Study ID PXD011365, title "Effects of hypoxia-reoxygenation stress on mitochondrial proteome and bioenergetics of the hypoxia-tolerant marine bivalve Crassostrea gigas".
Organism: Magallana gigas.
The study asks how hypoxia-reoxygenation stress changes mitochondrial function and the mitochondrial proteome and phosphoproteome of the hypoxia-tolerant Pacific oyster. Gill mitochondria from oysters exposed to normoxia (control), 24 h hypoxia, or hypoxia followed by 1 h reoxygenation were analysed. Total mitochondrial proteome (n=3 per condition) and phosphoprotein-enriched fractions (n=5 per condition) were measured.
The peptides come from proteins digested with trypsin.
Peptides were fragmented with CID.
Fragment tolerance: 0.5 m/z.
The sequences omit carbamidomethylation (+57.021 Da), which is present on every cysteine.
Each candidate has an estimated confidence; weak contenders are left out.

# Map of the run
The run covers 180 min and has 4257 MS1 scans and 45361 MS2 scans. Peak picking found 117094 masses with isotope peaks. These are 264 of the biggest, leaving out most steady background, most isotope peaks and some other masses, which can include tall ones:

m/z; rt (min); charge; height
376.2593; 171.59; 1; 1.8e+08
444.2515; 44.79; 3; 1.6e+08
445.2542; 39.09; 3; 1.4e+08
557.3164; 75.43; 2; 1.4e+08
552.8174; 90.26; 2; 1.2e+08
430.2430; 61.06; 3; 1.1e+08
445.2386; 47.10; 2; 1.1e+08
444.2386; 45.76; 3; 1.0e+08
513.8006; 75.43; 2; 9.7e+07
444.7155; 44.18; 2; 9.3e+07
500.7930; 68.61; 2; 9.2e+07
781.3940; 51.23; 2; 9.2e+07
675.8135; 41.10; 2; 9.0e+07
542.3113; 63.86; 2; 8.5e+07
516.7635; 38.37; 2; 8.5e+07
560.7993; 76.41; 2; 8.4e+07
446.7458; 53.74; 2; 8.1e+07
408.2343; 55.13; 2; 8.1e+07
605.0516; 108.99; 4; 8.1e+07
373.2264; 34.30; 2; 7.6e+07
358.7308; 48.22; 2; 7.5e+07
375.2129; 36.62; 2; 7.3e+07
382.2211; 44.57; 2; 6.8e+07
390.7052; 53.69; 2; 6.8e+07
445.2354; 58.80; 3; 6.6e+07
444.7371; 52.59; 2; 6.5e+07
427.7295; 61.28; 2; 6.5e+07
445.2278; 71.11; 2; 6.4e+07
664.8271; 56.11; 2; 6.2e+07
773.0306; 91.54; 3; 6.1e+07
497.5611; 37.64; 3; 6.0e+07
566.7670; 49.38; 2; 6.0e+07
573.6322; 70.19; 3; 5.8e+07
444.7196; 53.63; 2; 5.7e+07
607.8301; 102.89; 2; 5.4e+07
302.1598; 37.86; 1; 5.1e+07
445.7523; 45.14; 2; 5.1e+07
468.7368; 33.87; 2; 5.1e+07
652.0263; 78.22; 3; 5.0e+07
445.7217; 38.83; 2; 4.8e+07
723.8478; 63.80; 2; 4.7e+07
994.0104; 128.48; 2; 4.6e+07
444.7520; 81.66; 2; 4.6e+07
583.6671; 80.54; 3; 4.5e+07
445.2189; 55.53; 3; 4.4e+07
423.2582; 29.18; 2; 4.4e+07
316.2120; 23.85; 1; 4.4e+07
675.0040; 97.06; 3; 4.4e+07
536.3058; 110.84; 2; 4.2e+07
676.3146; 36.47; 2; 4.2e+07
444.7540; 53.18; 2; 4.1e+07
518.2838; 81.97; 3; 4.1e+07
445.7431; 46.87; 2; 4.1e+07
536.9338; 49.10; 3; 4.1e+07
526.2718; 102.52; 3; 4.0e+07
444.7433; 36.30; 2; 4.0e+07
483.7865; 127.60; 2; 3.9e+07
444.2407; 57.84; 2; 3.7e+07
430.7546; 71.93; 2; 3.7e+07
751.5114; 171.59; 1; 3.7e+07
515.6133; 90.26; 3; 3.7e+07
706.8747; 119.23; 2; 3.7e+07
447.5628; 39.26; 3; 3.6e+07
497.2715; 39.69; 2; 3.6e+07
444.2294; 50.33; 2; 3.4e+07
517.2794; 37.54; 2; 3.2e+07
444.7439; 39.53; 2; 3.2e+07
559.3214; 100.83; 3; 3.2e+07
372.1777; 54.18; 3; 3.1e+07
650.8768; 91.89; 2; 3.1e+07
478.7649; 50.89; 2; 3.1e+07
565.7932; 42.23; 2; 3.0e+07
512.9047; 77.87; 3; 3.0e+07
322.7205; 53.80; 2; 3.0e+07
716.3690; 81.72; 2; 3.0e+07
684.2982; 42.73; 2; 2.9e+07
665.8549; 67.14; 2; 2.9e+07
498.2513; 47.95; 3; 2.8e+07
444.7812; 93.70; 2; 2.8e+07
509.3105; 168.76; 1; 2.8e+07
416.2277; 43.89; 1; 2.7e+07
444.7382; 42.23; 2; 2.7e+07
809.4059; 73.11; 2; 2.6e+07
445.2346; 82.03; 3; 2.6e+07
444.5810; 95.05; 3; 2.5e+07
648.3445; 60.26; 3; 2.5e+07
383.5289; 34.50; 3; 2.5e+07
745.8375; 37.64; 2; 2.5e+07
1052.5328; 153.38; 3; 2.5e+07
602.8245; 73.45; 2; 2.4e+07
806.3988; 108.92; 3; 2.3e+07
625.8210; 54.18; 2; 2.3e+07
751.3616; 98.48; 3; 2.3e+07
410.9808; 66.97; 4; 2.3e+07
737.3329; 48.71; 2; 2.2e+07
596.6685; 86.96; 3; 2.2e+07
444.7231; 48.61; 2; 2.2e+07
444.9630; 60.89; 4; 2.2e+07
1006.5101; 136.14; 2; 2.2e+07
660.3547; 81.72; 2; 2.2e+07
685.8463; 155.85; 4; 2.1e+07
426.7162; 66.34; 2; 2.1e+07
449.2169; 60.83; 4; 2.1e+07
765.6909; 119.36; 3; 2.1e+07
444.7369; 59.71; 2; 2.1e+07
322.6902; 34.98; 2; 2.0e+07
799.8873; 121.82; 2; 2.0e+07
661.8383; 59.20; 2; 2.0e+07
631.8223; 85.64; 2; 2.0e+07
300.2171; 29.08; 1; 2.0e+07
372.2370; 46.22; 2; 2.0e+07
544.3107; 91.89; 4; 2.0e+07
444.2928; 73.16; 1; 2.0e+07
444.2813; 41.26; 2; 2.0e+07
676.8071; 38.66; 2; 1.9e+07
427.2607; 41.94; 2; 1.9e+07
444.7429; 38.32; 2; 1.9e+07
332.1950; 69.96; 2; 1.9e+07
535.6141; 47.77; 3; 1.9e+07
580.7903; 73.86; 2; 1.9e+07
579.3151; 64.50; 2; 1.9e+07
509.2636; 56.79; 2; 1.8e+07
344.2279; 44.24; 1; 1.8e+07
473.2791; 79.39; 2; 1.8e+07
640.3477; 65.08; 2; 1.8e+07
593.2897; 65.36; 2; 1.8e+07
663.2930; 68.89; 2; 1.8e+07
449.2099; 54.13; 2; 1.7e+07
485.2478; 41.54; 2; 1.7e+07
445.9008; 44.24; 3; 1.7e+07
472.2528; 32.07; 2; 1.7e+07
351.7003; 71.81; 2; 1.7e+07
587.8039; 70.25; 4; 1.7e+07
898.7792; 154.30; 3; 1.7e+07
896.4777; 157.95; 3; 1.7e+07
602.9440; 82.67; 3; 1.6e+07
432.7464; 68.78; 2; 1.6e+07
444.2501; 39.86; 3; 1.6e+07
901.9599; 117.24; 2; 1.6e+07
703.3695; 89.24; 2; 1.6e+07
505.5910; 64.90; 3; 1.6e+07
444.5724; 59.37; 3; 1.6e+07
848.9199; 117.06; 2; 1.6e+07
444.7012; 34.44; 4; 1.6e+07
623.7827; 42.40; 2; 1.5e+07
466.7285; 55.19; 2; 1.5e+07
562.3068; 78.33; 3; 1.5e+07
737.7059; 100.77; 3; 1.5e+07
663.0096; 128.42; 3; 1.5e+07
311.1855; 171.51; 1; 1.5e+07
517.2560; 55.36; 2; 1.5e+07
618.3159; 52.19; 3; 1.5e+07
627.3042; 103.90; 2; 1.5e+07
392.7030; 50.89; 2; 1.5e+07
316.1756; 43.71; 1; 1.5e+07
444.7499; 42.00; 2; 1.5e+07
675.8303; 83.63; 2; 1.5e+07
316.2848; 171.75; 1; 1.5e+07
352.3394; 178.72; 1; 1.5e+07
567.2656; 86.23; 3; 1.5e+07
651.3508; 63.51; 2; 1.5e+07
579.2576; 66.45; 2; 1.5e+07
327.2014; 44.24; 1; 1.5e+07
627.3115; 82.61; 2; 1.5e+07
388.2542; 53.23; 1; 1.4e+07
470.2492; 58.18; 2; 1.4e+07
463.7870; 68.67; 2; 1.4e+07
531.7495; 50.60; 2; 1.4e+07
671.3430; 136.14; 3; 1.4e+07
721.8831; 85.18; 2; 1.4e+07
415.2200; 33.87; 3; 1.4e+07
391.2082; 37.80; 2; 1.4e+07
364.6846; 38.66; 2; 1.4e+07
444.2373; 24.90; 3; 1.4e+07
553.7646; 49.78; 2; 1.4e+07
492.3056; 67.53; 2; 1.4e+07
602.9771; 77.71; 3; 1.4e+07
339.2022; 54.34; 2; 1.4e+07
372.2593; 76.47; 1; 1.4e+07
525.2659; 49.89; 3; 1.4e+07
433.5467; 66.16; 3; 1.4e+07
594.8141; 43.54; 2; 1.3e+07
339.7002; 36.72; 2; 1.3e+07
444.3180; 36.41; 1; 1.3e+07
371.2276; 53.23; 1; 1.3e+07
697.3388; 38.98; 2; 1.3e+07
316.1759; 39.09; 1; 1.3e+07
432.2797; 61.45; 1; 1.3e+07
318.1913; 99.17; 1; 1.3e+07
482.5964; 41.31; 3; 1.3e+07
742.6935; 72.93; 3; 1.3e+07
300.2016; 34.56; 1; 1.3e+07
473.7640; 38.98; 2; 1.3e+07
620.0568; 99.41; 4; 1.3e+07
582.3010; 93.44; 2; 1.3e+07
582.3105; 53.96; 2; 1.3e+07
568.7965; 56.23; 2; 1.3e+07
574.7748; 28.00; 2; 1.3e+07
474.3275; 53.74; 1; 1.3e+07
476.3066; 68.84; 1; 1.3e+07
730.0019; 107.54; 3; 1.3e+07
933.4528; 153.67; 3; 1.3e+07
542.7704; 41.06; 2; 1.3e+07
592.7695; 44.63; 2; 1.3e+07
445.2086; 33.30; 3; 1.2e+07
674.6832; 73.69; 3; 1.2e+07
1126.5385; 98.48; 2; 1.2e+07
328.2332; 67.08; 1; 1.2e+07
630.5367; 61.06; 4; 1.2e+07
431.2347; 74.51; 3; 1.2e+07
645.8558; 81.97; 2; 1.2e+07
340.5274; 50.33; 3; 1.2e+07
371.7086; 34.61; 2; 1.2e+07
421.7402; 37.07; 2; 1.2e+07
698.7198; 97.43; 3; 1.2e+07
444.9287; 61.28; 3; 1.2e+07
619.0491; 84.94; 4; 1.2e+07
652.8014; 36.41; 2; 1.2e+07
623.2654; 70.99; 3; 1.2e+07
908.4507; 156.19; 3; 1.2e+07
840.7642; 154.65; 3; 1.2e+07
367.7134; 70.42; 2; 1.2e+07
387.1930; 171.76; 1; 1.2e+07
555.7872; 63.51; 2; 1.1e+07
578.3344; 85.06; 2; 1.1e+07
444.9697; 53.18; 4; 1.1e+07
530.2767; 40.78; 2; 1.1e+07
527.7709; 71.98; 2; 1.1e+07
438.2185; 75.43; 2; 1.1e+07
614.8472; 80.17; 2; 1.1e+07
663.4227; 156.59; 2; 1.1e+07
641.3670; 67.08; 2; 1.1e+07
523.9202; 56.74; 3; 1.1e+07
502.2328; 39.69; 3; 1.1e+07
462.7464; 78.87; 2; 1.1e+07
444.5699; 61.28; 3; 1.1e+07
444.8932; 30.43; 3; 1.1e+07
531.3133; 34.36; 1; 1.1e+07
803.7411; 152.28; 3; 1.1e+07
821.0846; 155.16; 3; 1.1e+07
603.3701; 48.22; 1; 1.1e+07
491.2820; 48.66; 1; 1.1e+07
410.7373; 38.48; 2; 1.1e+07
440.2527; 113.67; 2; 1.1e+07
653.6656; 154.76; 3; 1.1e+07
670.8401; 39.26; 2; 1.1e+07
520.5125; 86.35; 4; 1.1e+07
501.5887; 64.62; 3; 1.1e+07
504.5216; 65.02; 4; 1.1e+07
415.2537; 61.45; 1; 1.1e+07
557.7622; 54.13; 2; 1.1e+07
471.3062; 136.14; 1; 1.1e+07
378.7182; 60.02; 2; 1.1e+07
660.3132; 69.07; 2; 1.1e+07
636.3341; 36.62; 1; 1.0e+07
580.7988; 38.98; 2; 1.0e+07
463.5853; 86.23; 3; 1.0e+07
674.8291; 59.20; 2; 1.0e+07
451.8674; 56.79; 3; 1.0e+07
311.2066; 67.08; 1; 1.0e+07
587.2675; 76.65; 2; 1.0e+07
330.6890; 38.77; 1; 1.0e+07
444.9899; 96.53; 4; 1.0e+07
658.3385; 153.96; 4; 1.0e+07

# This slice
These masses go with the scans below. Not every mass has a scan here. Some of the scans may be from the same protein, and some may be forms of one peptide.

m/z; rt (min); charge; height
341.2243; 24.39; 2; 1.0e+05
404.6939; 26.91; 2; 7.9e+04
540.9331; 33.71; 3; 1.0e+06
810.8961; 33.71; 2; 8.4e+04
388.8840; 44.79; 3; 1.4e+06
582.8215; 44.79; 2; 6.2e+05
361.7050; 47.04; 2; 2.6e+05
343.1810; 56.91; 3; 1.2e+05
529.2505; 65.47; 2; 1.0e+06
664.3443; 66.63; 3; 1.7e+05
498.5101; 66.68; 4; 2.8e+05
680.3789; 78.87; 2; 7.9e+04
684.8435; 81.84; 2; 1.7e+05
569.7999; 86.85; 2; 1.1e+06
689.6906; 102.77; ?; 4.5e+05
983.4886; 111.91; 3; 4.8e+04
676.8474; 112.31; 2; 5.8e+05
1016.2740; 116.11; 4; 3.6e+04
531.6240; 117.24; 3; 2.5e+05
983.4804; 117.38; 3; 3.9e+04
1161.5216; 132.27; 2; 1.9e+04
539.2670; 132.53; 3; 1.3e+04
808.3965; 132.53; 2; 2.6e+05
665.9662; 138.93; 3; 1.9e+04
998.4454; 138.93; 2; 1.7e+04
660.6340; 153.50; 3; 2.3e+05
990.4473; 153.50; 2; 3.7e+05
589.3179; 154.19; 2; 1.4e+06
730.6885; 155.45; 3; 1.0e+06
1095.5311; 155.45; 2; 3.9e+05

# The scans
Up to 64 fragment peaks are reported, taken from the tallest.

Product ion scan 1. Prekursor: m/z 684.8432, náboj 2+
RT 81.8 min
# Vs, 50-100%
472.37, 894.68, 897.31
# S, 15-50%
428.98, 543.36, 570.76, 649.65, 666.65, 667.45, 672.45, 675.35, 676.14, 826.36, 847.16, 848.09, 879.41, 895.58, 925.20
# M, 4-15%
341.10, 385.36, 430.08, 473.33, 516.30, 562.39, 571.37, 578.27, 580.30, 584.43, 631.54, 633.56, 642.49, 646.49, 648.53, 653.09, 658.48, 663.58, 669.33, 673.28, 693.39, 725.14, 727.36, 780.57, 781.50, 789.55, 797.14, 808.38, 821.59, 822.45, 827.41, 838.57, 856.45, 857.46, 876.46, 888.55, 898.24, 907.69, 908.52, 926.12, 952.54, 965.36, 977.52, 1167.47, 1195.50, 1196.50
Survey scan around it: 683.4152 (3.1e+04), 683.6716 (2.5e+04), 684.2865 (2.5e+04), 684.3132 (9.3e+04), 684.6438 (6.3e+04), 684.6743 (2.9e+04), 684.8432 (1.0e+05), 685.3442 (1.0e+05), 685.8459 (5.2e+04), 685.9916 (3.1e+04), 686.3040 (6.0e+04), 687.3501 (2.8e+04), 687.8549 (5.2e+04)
Labelled peaks: 472.37 y4+, 473.33 y4+ isotope, 543.36 y5+, 570.76 y10++, 580.30 b5+, 642.49 y6+, 676.14 precursor-H2O++, 727.36 b6+, 789.55 y7+, 808.38 b7-H2O+, 826.36 b7+, 827.41 b7+ isotope, 876.46 y8+, 879.41 b8-H2O+, 897.31 b8+, 898.24 b8+ isotope, 977.52 y9+
Top candidate: DLYTSM[Oxidation]VAPSLR (confidence 0.99)
From: Plancitoxin-1 (A0A8W8LCQ8, Magallana gigas)

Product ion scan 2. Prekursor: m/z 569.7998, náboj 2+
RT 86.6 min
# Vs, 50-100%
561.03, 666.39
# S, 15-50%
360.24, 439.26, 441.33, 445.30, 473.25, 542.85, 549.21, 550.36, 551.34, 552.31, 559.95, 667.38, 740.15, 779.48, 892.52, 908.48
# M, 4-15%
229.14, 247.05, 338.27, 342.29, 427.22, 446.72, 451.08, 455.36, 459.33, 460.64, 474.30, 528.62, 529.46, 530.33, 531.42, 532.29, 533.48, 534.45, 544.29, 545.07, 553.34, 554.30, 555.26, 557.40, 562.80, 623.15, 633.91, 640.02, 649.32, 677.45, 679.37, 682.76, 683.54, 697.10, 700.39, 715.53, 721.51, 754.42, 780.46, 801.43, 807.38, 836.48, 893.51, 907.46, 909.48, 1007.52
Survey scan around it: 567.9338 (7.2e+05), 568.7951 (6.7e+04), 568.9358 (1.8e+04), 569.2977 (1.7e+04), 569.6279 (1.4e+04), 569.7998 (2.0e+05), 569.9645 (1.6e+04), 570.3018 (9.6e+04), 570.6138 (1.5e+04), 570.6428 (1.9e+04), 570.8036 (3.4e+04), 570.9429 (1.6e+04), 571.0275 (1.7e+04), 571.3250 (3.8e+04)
Labelled peaks: 229.14 b2-H2O+, 247.05 b2+, 338.27 y2+, 342.29 b3-H2O+, 360.24 b3+, 439.26 y3+, 445.30 a4+, 446.72 y7++, 455.36 b4-H2O+, 473.25 b4+, 474.30 b4+ isotope, 554.30 b5-H2O+, 561.03 precursor-H2O++, 649.32 y5-NH3+, 666.39 y5+, 667.38 y5+ isotope, 700.39 b6+, 779.48 y6+, 780.46 y6+ isotope, 801.43 b7+, 892.52 y7+, 893.51 y7+ isotope, 1007.52 y8+
Top candidate: MDLLVQTYR (confidence 0.99)
From: Plancitoxin-1 (A0A8W8LCQ8, Magallana gigas)

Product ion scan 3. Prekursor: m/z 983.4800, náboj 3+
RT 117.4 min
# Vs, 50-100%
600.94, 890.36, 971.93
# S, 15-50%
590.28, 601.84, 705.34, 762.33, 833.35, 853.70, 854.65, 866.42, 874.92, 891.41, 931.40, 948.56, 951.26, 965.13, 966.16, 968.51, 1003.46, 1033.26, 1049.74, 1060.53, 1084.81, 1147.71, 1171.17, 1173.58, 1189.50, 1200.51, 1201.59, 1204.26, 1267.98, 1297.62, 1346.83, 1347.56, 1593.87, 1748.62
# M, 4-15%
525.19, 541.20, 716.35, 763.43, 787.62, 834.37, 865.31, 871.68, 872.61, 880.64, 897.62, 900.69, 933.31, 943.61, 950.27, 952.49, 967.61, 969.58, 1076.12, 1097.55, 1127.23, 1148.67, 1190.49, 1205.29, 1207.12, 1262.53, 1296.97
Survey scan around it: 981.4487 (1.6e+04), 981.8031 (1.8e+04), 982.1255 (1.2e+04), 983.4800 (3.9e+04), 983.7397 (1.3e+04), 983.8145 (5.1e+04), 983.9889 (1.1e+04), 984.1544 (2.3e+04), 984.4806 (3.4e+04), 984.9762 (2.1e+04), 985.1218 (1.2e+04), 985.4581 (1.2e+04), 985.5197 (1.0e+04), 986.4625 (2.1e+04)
Labelled peaks: 525.19 b5-NH3+, 590.28 y6+, 705.34 y7+, 716.35 y15++, 762.33 y8+, 763.43 y8+ isotope, 833.35 y9+, 834.37 y9+ isotope, 865.31 y25+++, 866.42 b8-H2O+, 880.64 b15++, 890.36 y10+, 891.41 y10+ isotope, 968.51 y19++, 1003.46 y11+, 1033.26 y20++, 1147.71 y22++, 1171.17 b22-H2O++, 1189.50 y13+, 1190.49 y13+ isotope, 1204.26 y23++, 1297.62 y25++, 1346.83 y26++
Top candidate: QQVGELTQENDFEKLGELGAGN[Deamidated]GGVVMK (confidence 0.98)
From: mitogen-activated protein kinase kinase (A0A8W8HQ27, Magallana gigas)

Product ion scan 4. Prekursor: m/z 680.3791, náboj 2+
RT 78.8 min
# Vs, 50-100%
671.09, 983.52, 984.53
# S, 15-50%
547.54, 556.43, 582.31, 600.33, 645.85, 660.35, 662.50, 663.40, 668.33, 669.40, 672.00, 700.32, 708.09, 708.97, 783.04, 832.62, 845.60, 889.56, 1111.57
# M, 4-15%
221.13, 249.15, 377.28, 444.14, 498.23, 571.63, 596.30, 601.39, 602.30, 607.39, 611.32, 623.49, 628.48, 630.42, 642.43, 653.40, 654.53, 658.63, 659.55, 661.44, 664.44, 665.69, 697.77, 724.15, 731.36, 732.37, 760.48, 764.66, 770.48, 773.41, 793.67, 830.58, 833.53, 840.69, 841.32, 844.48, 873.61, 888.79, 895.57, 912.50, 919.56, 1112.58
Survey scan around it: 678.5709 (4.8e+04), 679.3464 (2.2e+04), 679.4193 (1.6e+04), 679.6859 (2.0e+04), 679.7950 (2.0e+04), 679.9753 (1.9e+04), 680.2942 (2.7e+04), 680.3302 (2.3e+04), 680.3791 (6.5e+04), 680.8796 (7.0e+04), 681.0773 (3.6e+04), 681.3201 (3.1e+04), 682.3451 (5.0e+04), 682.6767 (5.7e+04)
Labelled peaks: 221.13 a2+, 249.15 b2+, 377.28 b3+, 444.14 y4+, 556.43 y10++, 660.35 y6+, 661.44 y6+ isotope, 671.09 precursor-H2O++, 700.32 b6+, 773.41 y7+, 983.52 y9+, 984.53 y9+ isotope, 1111.57 y10+, 1112.58 y10+ isotope
Top candidate: TFQPLIESTPVK (confidence 0.90)
From: Proteasome assembly chaperone 1 (CGI_10017278, K1RF91, Magallana gigas)

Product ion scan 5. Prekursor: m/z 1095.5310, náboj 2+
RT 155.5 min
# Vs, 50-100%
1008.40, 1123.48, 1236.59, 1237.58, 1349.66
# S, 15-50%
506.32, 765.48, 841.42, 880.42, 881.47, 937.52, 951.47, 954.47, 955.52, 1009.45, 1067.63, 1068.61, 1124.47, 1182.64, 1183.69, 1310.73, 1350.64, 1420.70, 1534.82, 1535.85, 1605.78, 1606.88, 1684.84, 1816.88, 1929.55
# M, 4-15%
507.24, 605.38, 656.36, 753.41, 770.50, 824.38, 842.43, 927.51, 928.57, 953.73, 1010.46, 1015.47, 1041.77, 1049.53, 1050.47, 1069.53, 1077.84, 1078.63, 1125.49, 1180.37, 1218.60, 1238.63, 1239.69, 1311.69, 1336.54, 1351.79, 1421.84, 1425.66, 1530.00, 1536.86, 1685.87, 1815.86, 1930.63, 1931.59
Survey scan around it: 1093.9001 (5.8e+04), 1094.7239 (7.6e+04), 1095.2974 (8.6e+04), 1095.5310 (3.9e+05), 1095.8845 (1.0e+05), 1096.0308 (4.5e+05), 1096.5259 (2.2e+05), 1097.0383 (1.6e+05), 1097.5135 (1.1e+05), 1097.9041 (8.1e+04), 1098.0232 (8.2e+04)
Labelled peaks: 506.32 y4+, 507.24 y4+ isotope, 605.38 y5+, 656.36 b7+, 753.41 b8-NH3+, 765.48 y6+, 770.50 b8+, 824.38 b9-NH3+, 841.42 b9+, 842.43 b9+ isotope, 880.42 y7+, 881.47 y7+ isotope, 937.52 b10-NH3+, 951.47 y8+, 954.47 b10+, 955.52 b10+ isotope, 1008.40 y9+, 1009.45 y9+ isotope, 1049.53 b11-H2O+, 1050.47 b11-NH3+, 1067.63 b11+, 1068.61 b11+ isotope, 1123.48 y10+, 1124.47 y10+ isotope, 1182.64 b12+, 1183.69 b12+ isotope, 1218.60 y11-H2O+, 1236.59 y11+, 1237.58 y11+ isotope, 1310.73 b14+, 1311.69 b14+ isotope, 1349.66 y12+, 1350.64 y12+ isotope, 1420.70 y13+, 1421.84 y13+ isotope, 1425.66 b15+, 1534.82 y14+, 1535.85 y14+ isotope, 1605.78 y15+, 1606.88 y15+ isotope, 1684.84 b17+, 1685.87 b17+ isotope, 1815.86 b18+
Top candidate: AEVADVANAILDGADCVMLSR (confidence 0.99)
From: Pyruvate kinase (CGI_10007560, K1QRW8, Magallana gigas)

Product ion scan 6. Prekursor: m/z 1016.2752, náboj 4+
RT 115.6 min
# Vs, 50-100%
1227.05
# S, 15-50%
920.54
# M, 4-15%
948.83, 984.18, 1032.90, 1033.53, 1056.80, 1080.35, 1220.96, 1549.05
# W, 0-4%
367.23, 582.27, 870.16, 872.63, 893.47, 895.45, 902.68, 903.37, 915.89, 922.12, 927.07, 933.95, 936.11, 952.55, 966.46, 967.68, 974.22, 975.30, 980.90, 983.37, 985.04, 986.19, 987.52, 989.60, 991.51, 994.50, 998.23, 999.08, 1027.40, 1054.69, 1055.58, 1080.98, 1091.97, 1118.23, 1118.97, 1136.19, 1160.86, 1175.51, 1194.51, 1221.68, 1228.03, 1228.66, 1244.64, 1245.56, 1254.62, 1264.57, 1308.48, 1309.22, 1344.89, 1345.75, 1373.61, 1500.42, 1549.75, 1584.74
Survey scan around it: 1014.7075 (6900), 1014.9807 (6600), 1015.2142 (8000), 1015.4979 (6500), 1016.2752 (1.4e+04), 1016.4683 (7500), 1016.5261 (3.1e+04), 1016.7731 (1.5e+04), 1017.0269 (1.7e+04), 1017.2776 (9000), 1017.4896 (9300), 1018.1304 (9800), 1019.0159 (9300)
Labelled peaks: 966.46 b11+, 1032.90 y29+++, 1056.80 y30+++, 1080.35 y31+++, 1194.51 y35+++, 1227.05 y36+++, 1500.42 y28++, 1549.05 y29++
Top candidate: GLTLPGGDIAAPPAAAPTGDHIEKPNNEISGIDLQDLQQK (confidence 0.90)
From: mitogen-activated protein kinase kinase (A0A8W8HQ27, Magallana gigas)

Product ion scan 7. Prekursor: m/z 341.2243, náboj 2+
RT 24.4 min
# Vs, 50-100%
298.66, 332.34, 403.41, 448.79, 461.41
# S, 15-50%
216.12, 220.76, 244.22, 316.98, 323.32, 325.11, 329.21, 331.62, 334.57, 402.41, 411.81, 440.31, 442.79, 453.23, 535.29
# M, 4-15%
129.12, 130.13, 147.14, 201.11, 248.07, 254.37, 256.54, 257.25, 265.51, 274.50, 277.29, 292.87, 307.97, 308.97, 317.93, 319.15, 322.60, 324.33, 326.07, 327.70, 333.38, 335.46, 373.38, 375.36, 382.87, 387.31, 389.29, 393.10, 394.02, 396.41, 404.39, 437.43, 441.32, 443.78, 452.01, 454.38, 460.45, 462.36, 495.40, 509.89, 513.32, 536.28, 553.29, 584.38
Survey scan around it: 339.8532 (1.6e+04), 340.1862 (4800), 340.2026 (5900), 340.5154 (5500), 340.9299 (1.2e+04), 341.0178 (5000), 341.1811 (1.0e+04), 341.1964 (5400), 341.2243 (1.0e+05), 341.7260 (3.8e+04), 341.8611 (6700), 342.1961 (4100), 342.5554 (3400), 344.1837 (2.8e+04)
Labelled peaks: none
Top candidate: no confident match

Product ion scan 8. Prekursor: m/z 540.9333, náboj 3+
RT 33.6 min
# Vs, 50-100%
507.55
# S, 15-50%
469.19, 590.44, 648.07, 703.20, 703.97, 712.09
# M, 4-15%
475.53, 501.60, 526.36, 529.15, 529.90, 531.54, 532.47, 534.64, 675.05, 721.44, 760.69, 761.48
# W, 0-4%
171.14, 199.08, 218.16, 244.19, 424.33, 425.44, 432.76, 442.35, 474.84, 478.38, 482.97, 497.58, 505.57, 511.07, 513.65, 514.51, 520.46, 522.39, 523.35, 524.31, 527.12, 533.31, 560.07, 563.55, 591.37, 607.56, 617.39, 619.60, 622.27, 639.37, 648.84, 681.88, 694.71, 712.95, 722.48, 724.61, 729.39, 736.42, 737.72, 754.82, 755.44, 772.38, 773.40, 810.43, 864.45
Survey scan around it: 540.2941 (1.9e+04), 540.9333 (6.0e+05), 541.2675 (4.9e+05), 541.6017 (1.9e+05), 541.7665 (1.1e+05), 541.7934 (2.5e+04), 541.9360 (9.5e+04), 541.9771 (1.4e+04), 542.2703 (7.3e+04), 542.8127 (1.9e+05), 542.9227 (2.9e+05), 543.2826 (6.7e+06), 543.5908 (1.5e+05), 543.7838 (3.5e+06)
Labelled peaks: 469.19 y12-H2O+++, 478.38 y4+, 482.97 y8++, 507.55 y13+++ or b9++, 529.15 b5+, 590.44 y10++ or y5-NH3+, 607.56 y5+, 648.07 y11++, 712.09 y12++, 721.44 y6+, 722.48 y6+ isotope, 760.69 y13++
Top candidate: TPQDSQDKNEFIAK (confidence 0.99)
From: Plancitoxin-1 (A0A8W8LCQ8, Magallana gigas)

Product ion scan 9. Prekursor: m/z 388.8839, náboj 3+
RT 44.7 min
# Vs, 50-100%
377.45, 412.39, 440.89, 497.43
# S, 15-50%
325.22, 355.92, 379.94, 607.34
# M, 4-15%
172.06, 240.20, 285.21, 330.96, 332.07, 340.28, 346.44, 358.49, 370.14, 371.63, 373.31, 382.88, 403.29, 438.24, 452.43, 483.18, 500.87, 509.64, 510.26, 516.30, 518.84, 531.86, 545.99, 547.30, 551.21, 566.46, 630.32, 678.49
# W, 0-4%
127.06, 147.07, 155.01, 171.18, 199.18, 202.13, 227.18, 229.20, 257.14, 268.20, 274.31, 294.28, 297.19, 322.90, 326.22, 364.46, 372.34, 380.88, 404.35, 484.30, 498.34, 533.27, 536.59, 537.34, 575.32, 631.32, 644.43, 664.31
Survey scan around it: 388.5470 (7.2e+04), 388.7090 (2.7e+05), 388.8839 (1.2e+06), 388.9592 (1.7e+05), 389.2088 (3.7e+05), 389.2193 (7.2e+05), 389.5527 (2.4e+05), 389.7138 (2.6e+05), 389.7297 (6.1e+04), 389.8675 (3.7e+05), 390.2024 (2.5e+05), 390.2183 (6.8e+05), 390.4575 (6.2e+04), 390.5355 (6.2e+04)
Labelled peaks: 147.07 y1+, 172.06 b2+, 285.21 b3+, 325.22 b4-NH3+, 355.92 y6++, 370.14 y10+++, 373.31 y3+, 382.88 precursor-H2O+++, 403.29 y7-H2O++, 412.39 y7++, 440.89 y8++, 497.43 y9++, 509.64 b10++
Top candidate: GNLGIHISPEK (confidence 0.99)
From: Pyruvate kinase (CGI_10007560, K1QRW8, Magallana gigas)

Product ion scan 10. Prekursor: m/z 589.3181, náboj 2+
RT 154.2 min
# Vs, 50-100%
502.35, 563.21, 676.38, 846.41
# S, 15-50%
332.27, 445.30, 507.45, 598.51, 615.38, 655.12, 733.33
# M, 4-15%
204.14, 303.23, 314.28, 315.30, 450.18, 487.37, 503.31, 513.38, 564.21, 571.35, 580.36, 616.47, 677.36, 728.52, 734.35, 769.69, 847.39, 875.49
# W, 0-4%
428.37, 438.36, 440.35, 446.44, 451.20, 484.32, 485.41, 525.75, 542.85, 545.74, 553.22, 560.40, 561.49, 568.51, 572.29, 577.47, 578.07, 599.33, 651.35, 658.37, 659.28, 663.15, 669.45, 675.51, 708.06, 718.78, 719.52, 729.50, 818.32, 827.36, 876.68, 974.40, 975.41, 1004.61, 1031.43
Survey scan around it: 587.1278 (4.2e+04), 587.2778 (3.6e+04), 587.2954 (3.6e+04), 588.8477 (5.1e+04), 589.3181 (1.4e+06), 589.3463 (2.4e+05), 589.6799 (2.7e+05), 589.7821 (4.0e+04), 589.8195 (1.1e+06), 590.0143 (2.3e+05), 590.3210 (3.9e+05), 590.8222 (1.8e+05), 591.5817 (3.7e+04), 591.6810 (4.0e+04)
Labelled peaks: 204.14 y2+, 303.23 b2+, 314.28 y3-H2O+, 315.30 y3-NH3+, 332.27 y3+, 445.30 y4+, 446.44 y4+ isotope, 450.18 b3+, 451.20 b3+ isotope, 485.41 y5-NH3+, 502.35 y5+, 503.31 y5+ isotope, 563.21 b4+, 564.21 b4+ isotope, 580.36 precursor-H2O++, 615.38 y6+, 616.47 y6+ isotope, 676.38 b5+, 677.36 b5+ isotope, 728.52 y7+, 729.50 y7+ isotope, 733.33 b6+, 734.35 b6+ isotope, 846.41 b7+, 847.39 b7+ isotope, 875.49 y8+, 876.68 y8+ isotope, 974.40 b8+, 975.41 b8+ isotope, 1031.43 b9+
Top candidate: [Acetyl]-MEFLIGIQGK (confidence 0.99)
From: Proteasome subunit beta (CGI_10003170, K1PDC6, Magallana gigas)

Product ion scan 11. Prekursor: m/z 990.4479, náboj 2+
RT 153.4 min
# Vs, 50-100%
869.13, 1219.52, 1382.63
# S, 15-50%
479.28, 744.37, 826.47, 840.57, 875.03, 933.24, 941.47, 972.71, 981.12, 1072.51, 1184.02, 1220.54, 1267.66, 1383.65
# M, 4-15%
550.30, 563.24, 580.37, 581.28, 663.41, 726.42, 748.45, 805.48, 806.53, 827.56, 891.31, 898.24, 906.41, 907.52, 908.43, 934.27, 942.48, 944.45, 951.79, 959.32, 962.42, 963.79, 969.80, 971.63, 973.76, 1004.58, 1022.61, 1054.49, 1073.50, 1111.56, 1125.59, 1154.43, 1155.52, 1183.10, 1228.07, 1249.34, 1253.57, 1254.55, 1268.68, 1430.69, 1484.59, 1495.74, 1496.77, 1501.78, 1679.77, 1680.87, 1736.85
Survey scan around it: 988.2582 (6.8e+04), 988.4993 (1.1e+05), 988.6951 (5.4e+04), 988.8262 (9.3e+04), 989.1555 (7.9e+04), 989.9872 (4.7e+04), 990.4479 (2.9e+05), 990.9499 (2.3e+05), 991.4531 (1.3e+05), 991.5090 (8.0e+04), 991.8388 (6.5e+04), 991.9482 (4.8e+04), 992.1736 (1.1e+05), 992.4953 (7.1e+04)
Labelled peaks: 479.28 y4+, 550.30 y5+, 580.37 b6-H2O+, 581.28 b6-NH3+, 663.41 y6+, 744.37 b7-NH3+, 748.45 y12++, 826.47 y7+, 827.56 y7+ isotope, 840.57 y14++, 869.13 y15++, 891.31 b8-NH3+, 908.43 b8+, 941.47 y8+, 942.48 y8+ isotope, 981.12 precursor-H2O++, 1054.49 y9-H2O+, 1072.51 y9+, 1073.50 y9+ isotope, 1154.43 b10+, 1155.52 b10+ isotope, 1219.52 y10+, 1220.54 y10+ isotope, 1382.63 y11+, 1383.65 y11+ isotope, 1430.69 b12+, 1484.59 b13-NH3+, 1495.74 y12+, 1496.77 y12+ isotope, 1501.78 b13+, 1679.77 y14+, 1680.87 y14+ isotope, 1736.85 y15+
Top candidate: NEGPSLYFMDYLASMNK (confidence 0.99)
From: Proteasome subunit beta (CGI_10003170, K1PDC6, Magallana gigas)

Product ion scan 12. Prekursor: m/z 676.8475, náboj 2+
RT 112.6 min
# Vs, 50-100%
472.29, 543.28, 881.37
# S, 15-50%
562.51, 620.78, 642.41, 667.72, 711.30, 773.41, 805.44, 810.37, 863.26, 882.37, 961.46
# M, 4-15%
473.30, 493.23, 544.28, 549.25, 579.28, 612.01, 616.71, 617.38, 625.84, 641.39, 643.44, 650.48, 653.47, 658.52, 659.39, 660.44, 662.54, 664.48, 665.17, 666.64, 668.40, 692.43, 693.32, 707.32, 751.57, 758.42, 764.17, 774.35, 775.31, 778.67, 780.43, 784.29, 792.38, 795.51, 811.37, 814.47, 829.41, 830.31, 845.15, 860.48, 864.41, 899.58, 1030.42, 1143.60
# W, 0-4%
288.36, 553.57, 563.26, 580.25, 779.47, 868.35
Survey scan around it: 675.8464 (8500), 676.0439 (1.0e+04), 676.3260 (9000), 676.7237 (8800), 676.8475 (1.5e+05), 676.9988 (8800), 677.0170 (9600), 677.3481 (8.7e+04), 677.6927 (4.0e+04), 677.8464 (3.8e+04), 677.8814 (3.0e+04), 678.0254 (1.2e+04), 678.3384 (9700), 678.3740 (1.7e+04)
Against scan 1, the neutral mass is about 15.99 Da lighter. Shared peaks include that scan's b5+, y4+, y5+ and y6+. Moved by the same mass: that scan's b6+ to 711.30, b7+ to 810.37, b8+ to 881.37, y7+ to 773.41, y8+ to 860.48.
Labelled peaks: 472.29 y4+, 473.30 y4+ isotope, 493.23 b4+, 543.28 y5+, 544.28 y5+ isotope, 580.25 b5+, 642.41 y6+, 643.44 y6+ isotope, 667.72 precursor-H2O++, 693.32 b6-H2O+, 711.30 b6+, 773.41 y7+, 774.35 y7+ isotope, 792.38 b7-H2O+, 810.37 b7+, 811.37 b7+ isotope, 860.48 y8+, 881.37 b8+, 882.37 b8+ isotope, 961.46 y9+
Top candidate: DLYTSMVAPSLR (confidence 0.99)
From: Plancitoxin-1 (A0A8W8LCQ8, Magallana gigas)

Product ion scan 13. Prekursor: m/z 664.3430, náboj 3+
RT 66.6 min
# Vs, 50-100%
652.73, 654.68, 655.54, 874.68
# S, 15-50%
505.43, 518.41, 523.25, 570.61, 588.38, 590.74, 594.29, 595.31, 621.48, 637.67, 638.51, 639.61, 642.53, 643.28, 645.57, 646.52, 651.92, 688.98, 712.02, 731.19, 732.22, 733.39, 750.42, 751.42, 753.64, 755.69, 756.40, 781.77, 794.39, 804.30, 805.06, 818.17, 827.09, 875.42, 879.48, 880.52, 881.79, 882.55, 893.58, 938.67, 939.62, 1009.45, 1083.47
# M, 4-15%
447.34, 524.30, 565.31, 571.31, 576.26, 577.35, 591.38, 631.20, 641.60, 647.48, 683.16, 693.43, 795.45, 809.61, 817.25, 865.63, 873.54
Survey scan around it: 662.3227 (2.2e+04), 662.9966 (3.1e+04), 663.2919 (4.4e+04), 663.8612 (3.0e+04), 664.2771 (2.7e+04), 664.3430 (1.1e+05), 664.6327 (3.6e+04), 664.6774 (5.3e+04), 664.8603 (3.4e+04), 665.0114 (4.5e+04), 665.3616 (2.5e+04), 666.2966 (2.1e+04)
Labelled peaks: 518.41 y10++, 565.31 y5+, 588.38 y16+++, 621.48 y17+++, 639.61 y12++, 688.98 y13++, 693.43 y6+, 753.64 y14++, 794.39 y7+, 795.45 y7+ isotope, 818.17 y15++, 875.42 y8-H2O+, 879.48 b16++, 881.79 y16++, 893.58 y8+
Top candidate: EVKEEVIEAAVTKEDSSK (confidence 0.99)
From: adenylate kinase (CGI_10026893, K1R282, Magallana gigas)

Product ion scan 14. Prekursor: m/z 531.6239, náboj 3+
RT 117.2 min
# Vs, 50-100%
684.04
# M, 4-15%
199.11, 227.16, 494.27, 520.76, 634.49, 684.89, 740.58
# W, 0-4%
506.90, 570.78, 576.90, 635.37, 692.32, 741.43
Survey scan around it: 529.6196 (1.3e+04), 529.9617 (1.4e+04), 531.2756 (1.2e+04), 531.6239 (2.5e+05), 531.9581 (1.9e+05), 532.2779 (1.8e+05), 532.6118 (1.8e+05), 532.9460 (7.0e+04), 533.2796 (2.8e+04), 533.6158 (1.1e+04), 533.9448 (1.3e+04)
Labelled peaks: 199.11 a2+, 227.16 b2+, 494.27 y12+++, 684.04 y11++, 740.58 y12++
Top candidate: LIVDEEFLPFKDK (confidence 0.90)
From: Arginine-hydroxylase NDUFAF5, mitochondrial (A0A8W8IF40, Magallana gigas)

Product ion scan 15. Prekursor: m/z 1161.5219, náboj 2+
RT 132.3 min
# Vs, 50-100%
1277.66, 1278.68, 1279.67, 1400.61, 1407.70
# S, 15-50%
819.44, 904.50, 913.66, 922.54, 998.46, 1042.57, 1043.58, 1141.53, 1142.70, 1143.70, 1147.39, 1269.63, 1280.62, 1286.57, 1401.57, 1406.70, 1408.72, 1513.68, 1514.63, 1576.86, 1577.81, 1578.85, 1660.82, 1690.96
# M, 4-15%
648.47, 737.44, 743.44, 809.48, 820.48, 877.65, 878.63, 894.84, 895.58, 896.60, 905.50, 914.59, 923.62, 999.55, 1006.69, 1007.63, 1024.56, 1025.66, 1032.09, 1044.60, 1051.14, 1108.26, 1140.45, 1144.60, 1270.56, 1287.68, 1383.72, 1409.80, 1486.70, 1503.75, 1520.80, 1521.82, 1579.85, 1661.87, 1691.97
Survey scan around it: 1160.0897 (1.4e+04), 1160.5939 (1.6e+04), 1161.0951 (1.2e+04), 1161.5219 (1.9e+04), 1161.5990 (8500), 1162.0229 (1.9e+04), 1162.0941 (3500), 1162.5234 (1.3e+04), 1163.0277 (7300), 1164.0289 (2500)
Labelled peaks: none
Top candidate: unidentified

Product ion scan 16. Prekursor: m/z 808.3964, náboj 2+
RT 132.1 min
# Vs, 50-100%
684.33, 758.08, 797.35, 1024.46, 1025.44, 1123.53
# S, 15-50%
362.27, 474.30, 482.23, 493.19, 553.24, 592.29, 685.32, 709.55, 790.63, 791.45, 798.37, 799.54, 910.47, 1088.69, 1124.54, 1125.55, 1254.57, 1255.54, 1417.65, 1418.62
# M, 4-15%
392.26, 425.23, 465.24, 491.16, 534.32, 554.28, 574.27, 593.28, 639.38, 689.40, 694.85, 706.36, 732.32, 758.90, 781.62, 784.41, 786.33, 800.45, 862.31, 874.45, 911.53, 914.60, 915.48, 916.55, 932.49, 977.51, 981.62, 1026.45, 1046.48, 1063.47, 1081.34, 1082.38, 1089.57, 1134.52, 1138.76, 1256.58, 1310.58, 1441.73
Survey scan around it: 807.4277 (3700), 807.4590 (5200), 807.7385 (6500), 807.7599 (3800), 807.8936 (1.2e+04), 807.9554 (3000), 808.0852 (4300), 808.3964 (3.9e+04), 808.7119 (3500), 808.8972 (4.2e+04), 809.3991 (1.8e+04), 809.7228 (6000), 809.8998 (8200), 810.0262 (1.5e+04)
Labelled peaks: 362.27 b3+, 425.23 y3+, 482.23 y4+, 493.19 b4+, 553.24 y5+, 554.28 y5+ isotope, 574.27 b5-H2O+, 592.29 b5+, 593.28 b5+ isotope, 684.33 y6+, 685.32 y6+ isotope, 689.40 b6-NH3+, 706.36 b6+, 709.55 y12++, 758.08 y13++, 797.35 y7+, 798.37 y7+ isotope, 799.54 precursor-H2O++, 910.47 y8+, 911.53 y8+ isotope, 914.60 b8-H2O+, 915.48 b8-NH3+, 916.55 b8-NH3+ isotope, 932.49 b8+, 1024.46 y9+, 1025.44 y9+ isotope, 1046.48 b9-NH3+, 1063.47 b9+, 1123.53 y10+, 1124.54 y10+ isotope, 1134.52 b10+, 1254.57 y11+, 1255.54 y11+ isotope, 1417.65 y12+, 1418.62 y12+ isotope
Top candidate: TPYMVNLLMAGYDK (confidence 0.99)
From: Proteasome subunit beta (CGI_10003170, K1PDC6, Magallana gigas)

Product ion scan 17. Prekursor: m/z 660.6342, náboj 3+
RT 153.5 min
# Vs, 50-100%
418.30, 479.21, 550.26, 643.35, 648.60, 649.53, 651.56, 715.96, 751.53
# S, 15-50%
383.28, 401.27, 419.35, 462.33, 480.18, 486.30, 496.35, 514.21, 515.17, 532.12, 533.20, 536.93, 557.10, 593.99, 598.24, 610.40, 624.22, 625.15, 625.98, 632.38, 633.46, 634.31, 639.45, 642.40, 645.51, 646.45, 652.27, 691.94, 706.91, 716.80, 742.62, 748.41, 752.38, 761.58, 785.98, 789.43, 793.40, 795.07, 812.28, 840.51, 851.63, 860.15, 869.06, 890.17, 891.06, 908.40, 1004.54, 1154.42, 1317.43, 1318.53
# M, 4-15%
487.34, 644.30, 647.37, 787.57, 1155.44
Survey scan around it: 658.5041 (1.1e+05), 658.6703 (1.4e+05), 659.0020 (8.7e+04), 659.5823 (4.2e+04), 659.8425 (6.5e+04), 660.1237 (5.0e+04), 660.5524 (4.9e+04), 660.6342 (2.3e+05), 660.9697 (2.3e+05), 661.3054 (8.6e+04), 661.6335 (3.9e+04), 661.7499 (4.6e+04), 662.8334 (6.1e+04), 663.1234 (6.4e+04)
Same neutral mass as scan 11, at another charge and at about the same time. Recurring here: that scan's b8+, b10+, y4+, y5+, y12++, y14++ and y15++.
Labelled peaks: 479.21 y4+, 480.18 y4+ isotope, 533.20 y5-NH3+, 536.93 y9++, 550.26 y5+, 598.24 b6+, 610.40 y10++, 691.94 y11++, 706.91 b12-H2O++, 715.96 b12++, 748.41 y12++, 751.53 b13++, 761.58 b7+, 785.98 b14-H2O++, 795.07 b14++, 840.51 y14++, 869.06 y15++, 908.40 b8+, 1154.42 b10+, 1155.44 b10+ isotope, 1317.43 b11+, 1318.53 b11+ isotope
Top candidate: NEGPSLYFMDYLASMNK (confidence 0.99)
From: Proteasome subunit beta (CGI_10003170, K1PDC6, Magallana gigas)

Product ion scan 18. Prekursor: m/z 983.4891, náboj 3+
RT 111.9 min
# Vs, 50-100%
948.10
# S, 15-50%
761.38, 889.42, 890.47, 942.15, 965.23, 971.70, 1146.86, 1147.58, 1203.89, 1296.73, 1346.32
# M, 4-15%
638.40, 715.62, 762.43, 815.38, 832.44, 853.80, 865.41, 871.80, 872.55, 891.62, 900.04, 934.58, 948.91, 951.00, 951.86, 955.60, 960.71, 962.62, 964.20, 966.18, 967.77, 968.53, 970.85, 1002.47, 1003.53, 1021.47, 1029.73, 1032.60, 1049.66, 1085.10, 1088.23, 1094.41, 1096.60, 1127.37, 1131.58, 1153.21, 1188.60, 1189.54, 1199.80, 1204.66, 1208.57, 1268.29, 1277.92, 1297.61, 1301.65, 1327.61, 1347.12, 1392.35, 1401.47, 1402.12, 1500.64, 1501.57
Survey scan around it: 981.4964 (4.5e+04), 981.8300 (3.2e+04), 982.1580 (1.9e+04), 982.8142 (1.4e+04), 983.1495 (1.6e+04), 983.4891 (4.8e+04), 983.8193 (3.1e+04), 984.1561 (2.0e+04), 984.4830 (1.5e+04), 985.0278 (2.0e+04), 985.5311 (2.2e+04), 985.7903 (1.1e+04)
Labelled peaks: 638.40 b6-NH3+, 715.62 y15++, 761.38 y8+, 762.43 y8+ isotope, 832.44 y9+, 889.42 y10+, 890.47 y10+ isotope, 900.04 b16-H2O++, 1002.47 y11+, 1003.53 y11+ isotope, 1032.60 y20++, 1049.66 b19-H2O++, 1085.10 b20-H2O++, 1096.60 y21++, 1127.37 b10+, 1131.58 y12+, 1188.60 y13+, 1189.54 y13+ isotope, 1203.89 y23++, 1208.57 b23++, 1268.29 y24++, 1296.73 y25++, 1301.65 y14+, 1346.32 y26++, 1392.35 b27-H2O++, 1500.64 b13-H2O+
Top candidate: QQVGELTQENDFEKLGELGAGNGGVVMK with an M+1 precursor (confidence 0.98)
From: mitogen-activated protein kinase kinase (A0A8W8HQ27, Magallana gigas)

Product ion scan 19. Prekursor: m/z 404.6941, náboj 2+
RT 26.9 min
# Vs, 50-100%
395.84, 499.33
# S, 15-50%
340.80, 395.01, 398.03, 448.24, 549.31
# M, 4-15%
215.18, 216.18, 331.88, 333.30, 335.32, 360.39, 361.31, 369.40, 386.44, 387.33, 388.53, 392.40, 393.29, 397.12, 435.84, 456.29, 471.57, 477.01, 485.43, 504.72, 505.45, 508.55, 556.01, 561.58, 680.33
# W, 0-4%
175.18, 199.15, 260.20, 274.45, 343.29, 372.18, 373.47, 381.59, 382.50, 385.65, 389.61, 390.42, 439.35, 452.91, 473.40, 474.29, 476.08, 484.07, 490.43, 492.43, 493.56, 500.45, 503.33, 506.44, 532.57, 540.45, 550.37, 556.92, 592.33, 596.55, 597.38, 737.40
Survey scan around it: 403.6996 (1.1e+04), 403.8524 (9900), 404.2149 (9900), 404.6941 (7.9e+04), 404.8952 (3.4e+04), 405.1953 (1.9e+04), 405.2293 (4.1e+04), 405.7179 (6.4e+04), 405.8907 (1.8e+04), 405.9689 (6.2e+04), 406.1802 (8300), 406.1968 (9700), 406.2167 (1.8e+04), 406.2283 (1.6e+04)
Labelled peaks: 175.18 y1+, 260.20 b3+, 335.32 y2+, 340.80 y5++, 343.29 b4-H2O+, 361.31 b4+, 395.84 precursor-H2O++, 448.24 y3+, 456.29 b5-H2O+, 474.29 b5+, 549.31 y4+, 550.37 y4+ isotope, 680.33 y5+, 737.40 y6+
Top candidate: AGMTICR (confidence 0.99)
From: Pyruvate kinase (CGI_10007560, K1QRW8, Magallana gigas)

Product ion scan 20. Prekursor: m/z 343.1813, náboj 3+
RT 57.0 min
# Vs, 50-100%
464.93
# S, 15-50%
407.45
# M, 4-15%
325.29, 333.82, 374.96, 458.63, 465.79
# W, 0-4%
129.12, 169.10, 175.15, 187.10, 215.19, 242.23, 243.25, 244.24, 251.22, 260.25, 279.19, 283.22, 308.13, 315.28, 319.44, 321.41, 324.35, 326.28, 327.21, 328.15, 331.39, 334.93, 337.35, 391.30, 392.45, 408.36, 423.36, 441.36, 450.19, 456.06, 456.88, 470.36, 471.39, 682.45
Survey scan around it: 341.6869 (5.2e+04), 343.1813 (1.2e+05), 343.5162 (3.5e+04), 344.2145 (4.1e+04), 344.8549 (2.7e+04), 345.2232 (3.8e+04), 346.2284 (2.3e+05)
Labelled peaks: 215.19 b2+, 337.35 precursor-H2O+++, 391.30 y3+, 407.45 y6++, 464.93 y7++
Top candidate: VDMYKFPK (confidence 0.99)
From: Uncharacterized protein (A0A8W8IC03, Magallana gigas)

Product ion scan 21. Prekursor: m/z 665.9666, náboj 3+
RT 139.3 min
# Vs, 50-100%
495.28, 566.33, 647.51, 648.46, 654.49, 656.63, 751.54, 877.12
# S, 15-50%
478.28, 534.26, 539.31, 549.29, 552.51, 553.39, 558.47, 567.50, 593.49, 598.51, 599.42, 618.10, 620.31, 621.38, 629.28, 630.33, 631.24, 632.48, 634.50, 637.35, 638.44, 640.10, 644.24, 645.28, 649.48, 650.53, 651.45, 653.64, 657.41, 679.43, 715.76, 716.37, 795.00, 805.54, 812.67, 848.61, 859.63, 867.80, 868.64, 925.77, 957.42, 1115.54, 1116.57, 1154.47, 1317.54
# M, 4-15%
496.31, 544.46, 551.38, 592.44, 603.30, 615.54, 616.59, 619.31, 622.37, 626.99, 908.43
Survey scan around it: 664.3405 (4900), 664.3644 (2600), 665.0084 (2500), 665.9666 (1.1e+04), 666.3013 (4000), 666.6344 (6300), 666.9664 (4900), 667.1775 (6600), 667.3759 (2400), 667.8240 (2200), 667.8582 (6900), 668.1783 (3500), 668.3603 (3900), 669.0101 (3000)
Compared with scan 11, the neutral mass is about 16.00 Da heavier. Recurring here: that scan's b8+ and b10+. Moved by the same mass, divided by the ion's charge: scan 11's y4+ to 495.28, y5+ to 566.33, y6+ to 679.43, y8+ to 957.42, y14++ to 848.61.
Labelled peaks: 478.28 y4-NH3+, 495.28 y4+, 496.31 y4+ isotope, 549.29 y5-NH3+, 566.33 y5+, 567.50 y5+ isotope, 650.53 b11-H2O++, 679.43 y6+, 715.76 b12++, 751.54 b13++, 795.00 b14++, 848.61 y14++, 859.63 b15-H2O++, 877.12 y15++, 908.43 b8+, 925.77 b16++, 957.42 y8+, 1154.47 b10+, 1317.54 b11+
Top candidate: NEGPSLYFMDYLASM[Oxidation]NK (confidence 0.99)
From: Proteasome subunit beta (CGI_10003170, K1PDC6, Magallana gigas)

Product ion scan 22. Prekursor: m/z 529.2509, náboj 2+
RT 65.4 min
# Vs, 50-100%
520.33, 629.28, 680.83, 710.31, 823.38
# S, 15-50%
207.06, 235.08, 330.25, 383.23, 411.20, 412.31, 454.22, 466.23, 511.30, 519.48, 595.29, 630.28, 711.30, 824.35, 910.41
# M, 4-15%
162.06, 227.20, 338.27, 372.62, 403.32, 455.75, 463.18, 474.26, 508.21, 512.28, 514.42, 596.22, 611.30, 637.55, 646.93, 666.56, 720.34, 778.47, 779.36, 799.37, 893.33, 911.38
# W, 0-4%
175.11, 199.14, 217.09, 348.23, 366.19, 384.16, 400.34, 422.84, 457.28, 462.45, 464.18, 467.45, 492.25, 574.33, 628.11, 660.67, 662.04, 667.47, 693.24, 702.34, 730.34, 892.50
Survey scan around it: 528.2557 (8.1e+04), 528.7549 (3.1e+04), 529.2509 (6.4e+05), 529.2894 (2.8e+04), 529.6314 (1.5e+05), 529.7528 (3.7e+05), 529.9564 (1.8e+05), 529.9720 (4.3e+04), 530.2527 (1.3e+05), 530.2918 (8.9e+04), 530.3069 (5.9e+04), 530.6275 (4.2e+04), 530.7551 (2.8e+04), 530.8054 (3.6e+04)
Labelled peaks: 175.11 y1+, 207.06 a2+, 217.09 b2-H2O+, 235.08 b2+, 330.25 b3-H2O+, 338.27 y2+, 348.23 b3+, 412.31 y6++, 455.75 y7++, 463.18 b4+, 464.18 b4+ isotope, 466.23 y3+, 520.33 precursor-H2O++, 574.33 b5-H2O+, 595.29 y4+, 596.22 y4+ isotope, 693.24 y5-NH3+, 702.34 b6-H2O+, 710.31 y5+, 711.30 y5+ isotope, 720.34 b6+, 823.38 y6+, 824.35 y6+ isotope, 893.33 y7-NH3+, 910.41 y7+, 911.38 y7+ isotope
Top candidate: FSIDEQYR (confidence 0.99)
From: Pyruvate kinase (CGI_10007560, K1QRW8, Magallana gigas)

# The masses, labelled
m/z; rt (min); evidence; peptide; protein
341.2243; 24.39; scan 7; no label; -
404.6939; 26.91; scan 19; AGMTICR; Pyruvate kinase (K1QRW8)
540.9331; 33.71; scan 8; TPQDSQDKNEFIAK; Plancitoxin-1 (A0A8W8LCQ8)
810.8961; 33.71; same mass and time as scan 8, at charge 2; TPQDSQDKNEFIAK; Plancitoxin-1 (A0A8W8LCQ8)
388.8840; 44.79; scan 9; GNLGIHISPEK; Pyruvate kinase (K1QRW8)
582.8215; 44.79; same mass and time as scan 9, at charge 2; GNLGIHISPEK; Pyruvate kinase (K1QRW8)
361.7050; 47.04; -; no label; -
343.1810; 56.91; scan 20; VDMYKFPK; Uncharacterized protein (A0A8W8IC03)
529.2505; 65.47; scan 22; FSIDEQYR; Pyruvate kinase (K1QRW8)
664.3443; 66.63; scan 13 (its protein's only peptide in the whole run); EVKEEVIEAAVTKEDSSK; adenylate kinase (K1R282) (rests on one peptide)
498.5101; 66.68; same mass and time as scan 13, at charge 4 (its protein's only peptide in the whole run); EVKEEVIEAAVTKEDSSK; adenylate kinase (K1R282) (rests on one peptide)
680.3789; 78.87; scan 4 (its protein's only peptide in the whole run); TFQPLIESTPVK; Proteasome assembly chaperone 1 (K1RF91) (rests on one peptide)
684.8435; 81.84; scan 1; DLYTSM[Oxidation]VAPSLR; Plancitoxin-1 (A0A8W8LCQ8)
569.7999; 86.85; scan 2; MDLLVQTYR; Plancitoxin-1 (A0A8W8LCQ8)
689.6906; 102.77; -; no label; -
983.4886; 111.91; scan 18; QQVGELTQENDFEKLGELGAGNGGVVMK with an M+1 precursor; mitogen-activated protein kinase kinase (A0A8W8HQ27)
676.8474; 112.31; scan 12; DLYTSMVAPSLR; Plancitoxin-1 (A0A8W8LCQ8)
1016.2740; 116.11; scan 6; GLTLPGGDIAAPPAAAPTGDHIEKPNNEISGIDLQDLQQK; mitogen-activated protein kinase kinase (A0A8W8HQ27)
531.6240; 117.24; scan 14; LIVDEEFLPFKDK; Arginine-hydroxylase NDUFAF5, mitochondrial (A0A8W8IF40)
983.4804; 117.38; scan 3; QQVGELTQENDFEKLGELGAGN[Deamidated]GGVVMK; mitogen-activated protein kinase kinase (A0A8W8HQ27)
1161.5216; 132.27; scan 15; no label; -
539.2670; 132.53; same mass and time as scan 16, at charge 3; TPYMVNLLMAGYDK; Proteasome subunit beta (K1PDC6)
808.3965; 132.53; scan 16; TPYMVNLLMAGYDK; Proteasome subunit beta (K1PDC6)
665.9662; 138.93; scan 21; NEGPSLYFMDYLASM[Oxidation]NK; Proteasome subunit beta (K1PDC6)
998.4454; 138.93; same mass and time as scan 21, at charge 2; NEGPSLYFMDYLASM[Oxidation]NK; Proteasome subunit beta (K1PDC6)
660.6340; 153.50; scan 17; NEGPSLYFMDYLASMNK; Proteasome subunit beta (K1PDC6)
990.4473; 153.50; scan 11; NEGPSLYFMDYLASMNK; Proteasome subunit beta (K1PDC6)
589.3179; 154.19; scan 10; [Acetyl]-MEFLIGIQGK; Proteasome subunit beta (K1PDC6)
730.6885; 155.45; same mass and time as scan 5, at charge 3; AEVADVANAILDGADCVMLSR; Pyruvate kinase (K1QRW8)
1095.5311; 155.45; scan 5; AEVADVANAILDGADCVMLSR; Pyruvate kinase (K1QRW8)

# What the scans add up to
- Scans 1, 2, 8 and 12: 3 peptides of Plancitoxin-1 (A0A8W8LCQ8, Magallana gigas). These scans cover residues 47-60 and 238-258 of its 346 residues.
- Scans 3, 6 and 18: 2 peptides of mitogen-activated protein kinase kinase (A0A8W8HQ27, Magallana gigas). These scans cover residues 16-55 and 77-104 of its 415 residues.
- Scans 5, 9, 19 and 22: 4 peptides of Pyruvate kinase (CGI_10007560, K1QRW8, Magallana gigas). These scans cover residues 46-52, 119-126, 272-282 and 320-340 of its 530 residues.
- Scans 10, 11, 16, 17 and 21: 3 peptides of Proteasome subunit beta (CGI_10003170, K1PDC6, Magallana gigas). These scans cover residues 1-10 and 96-126 of its 208 residues.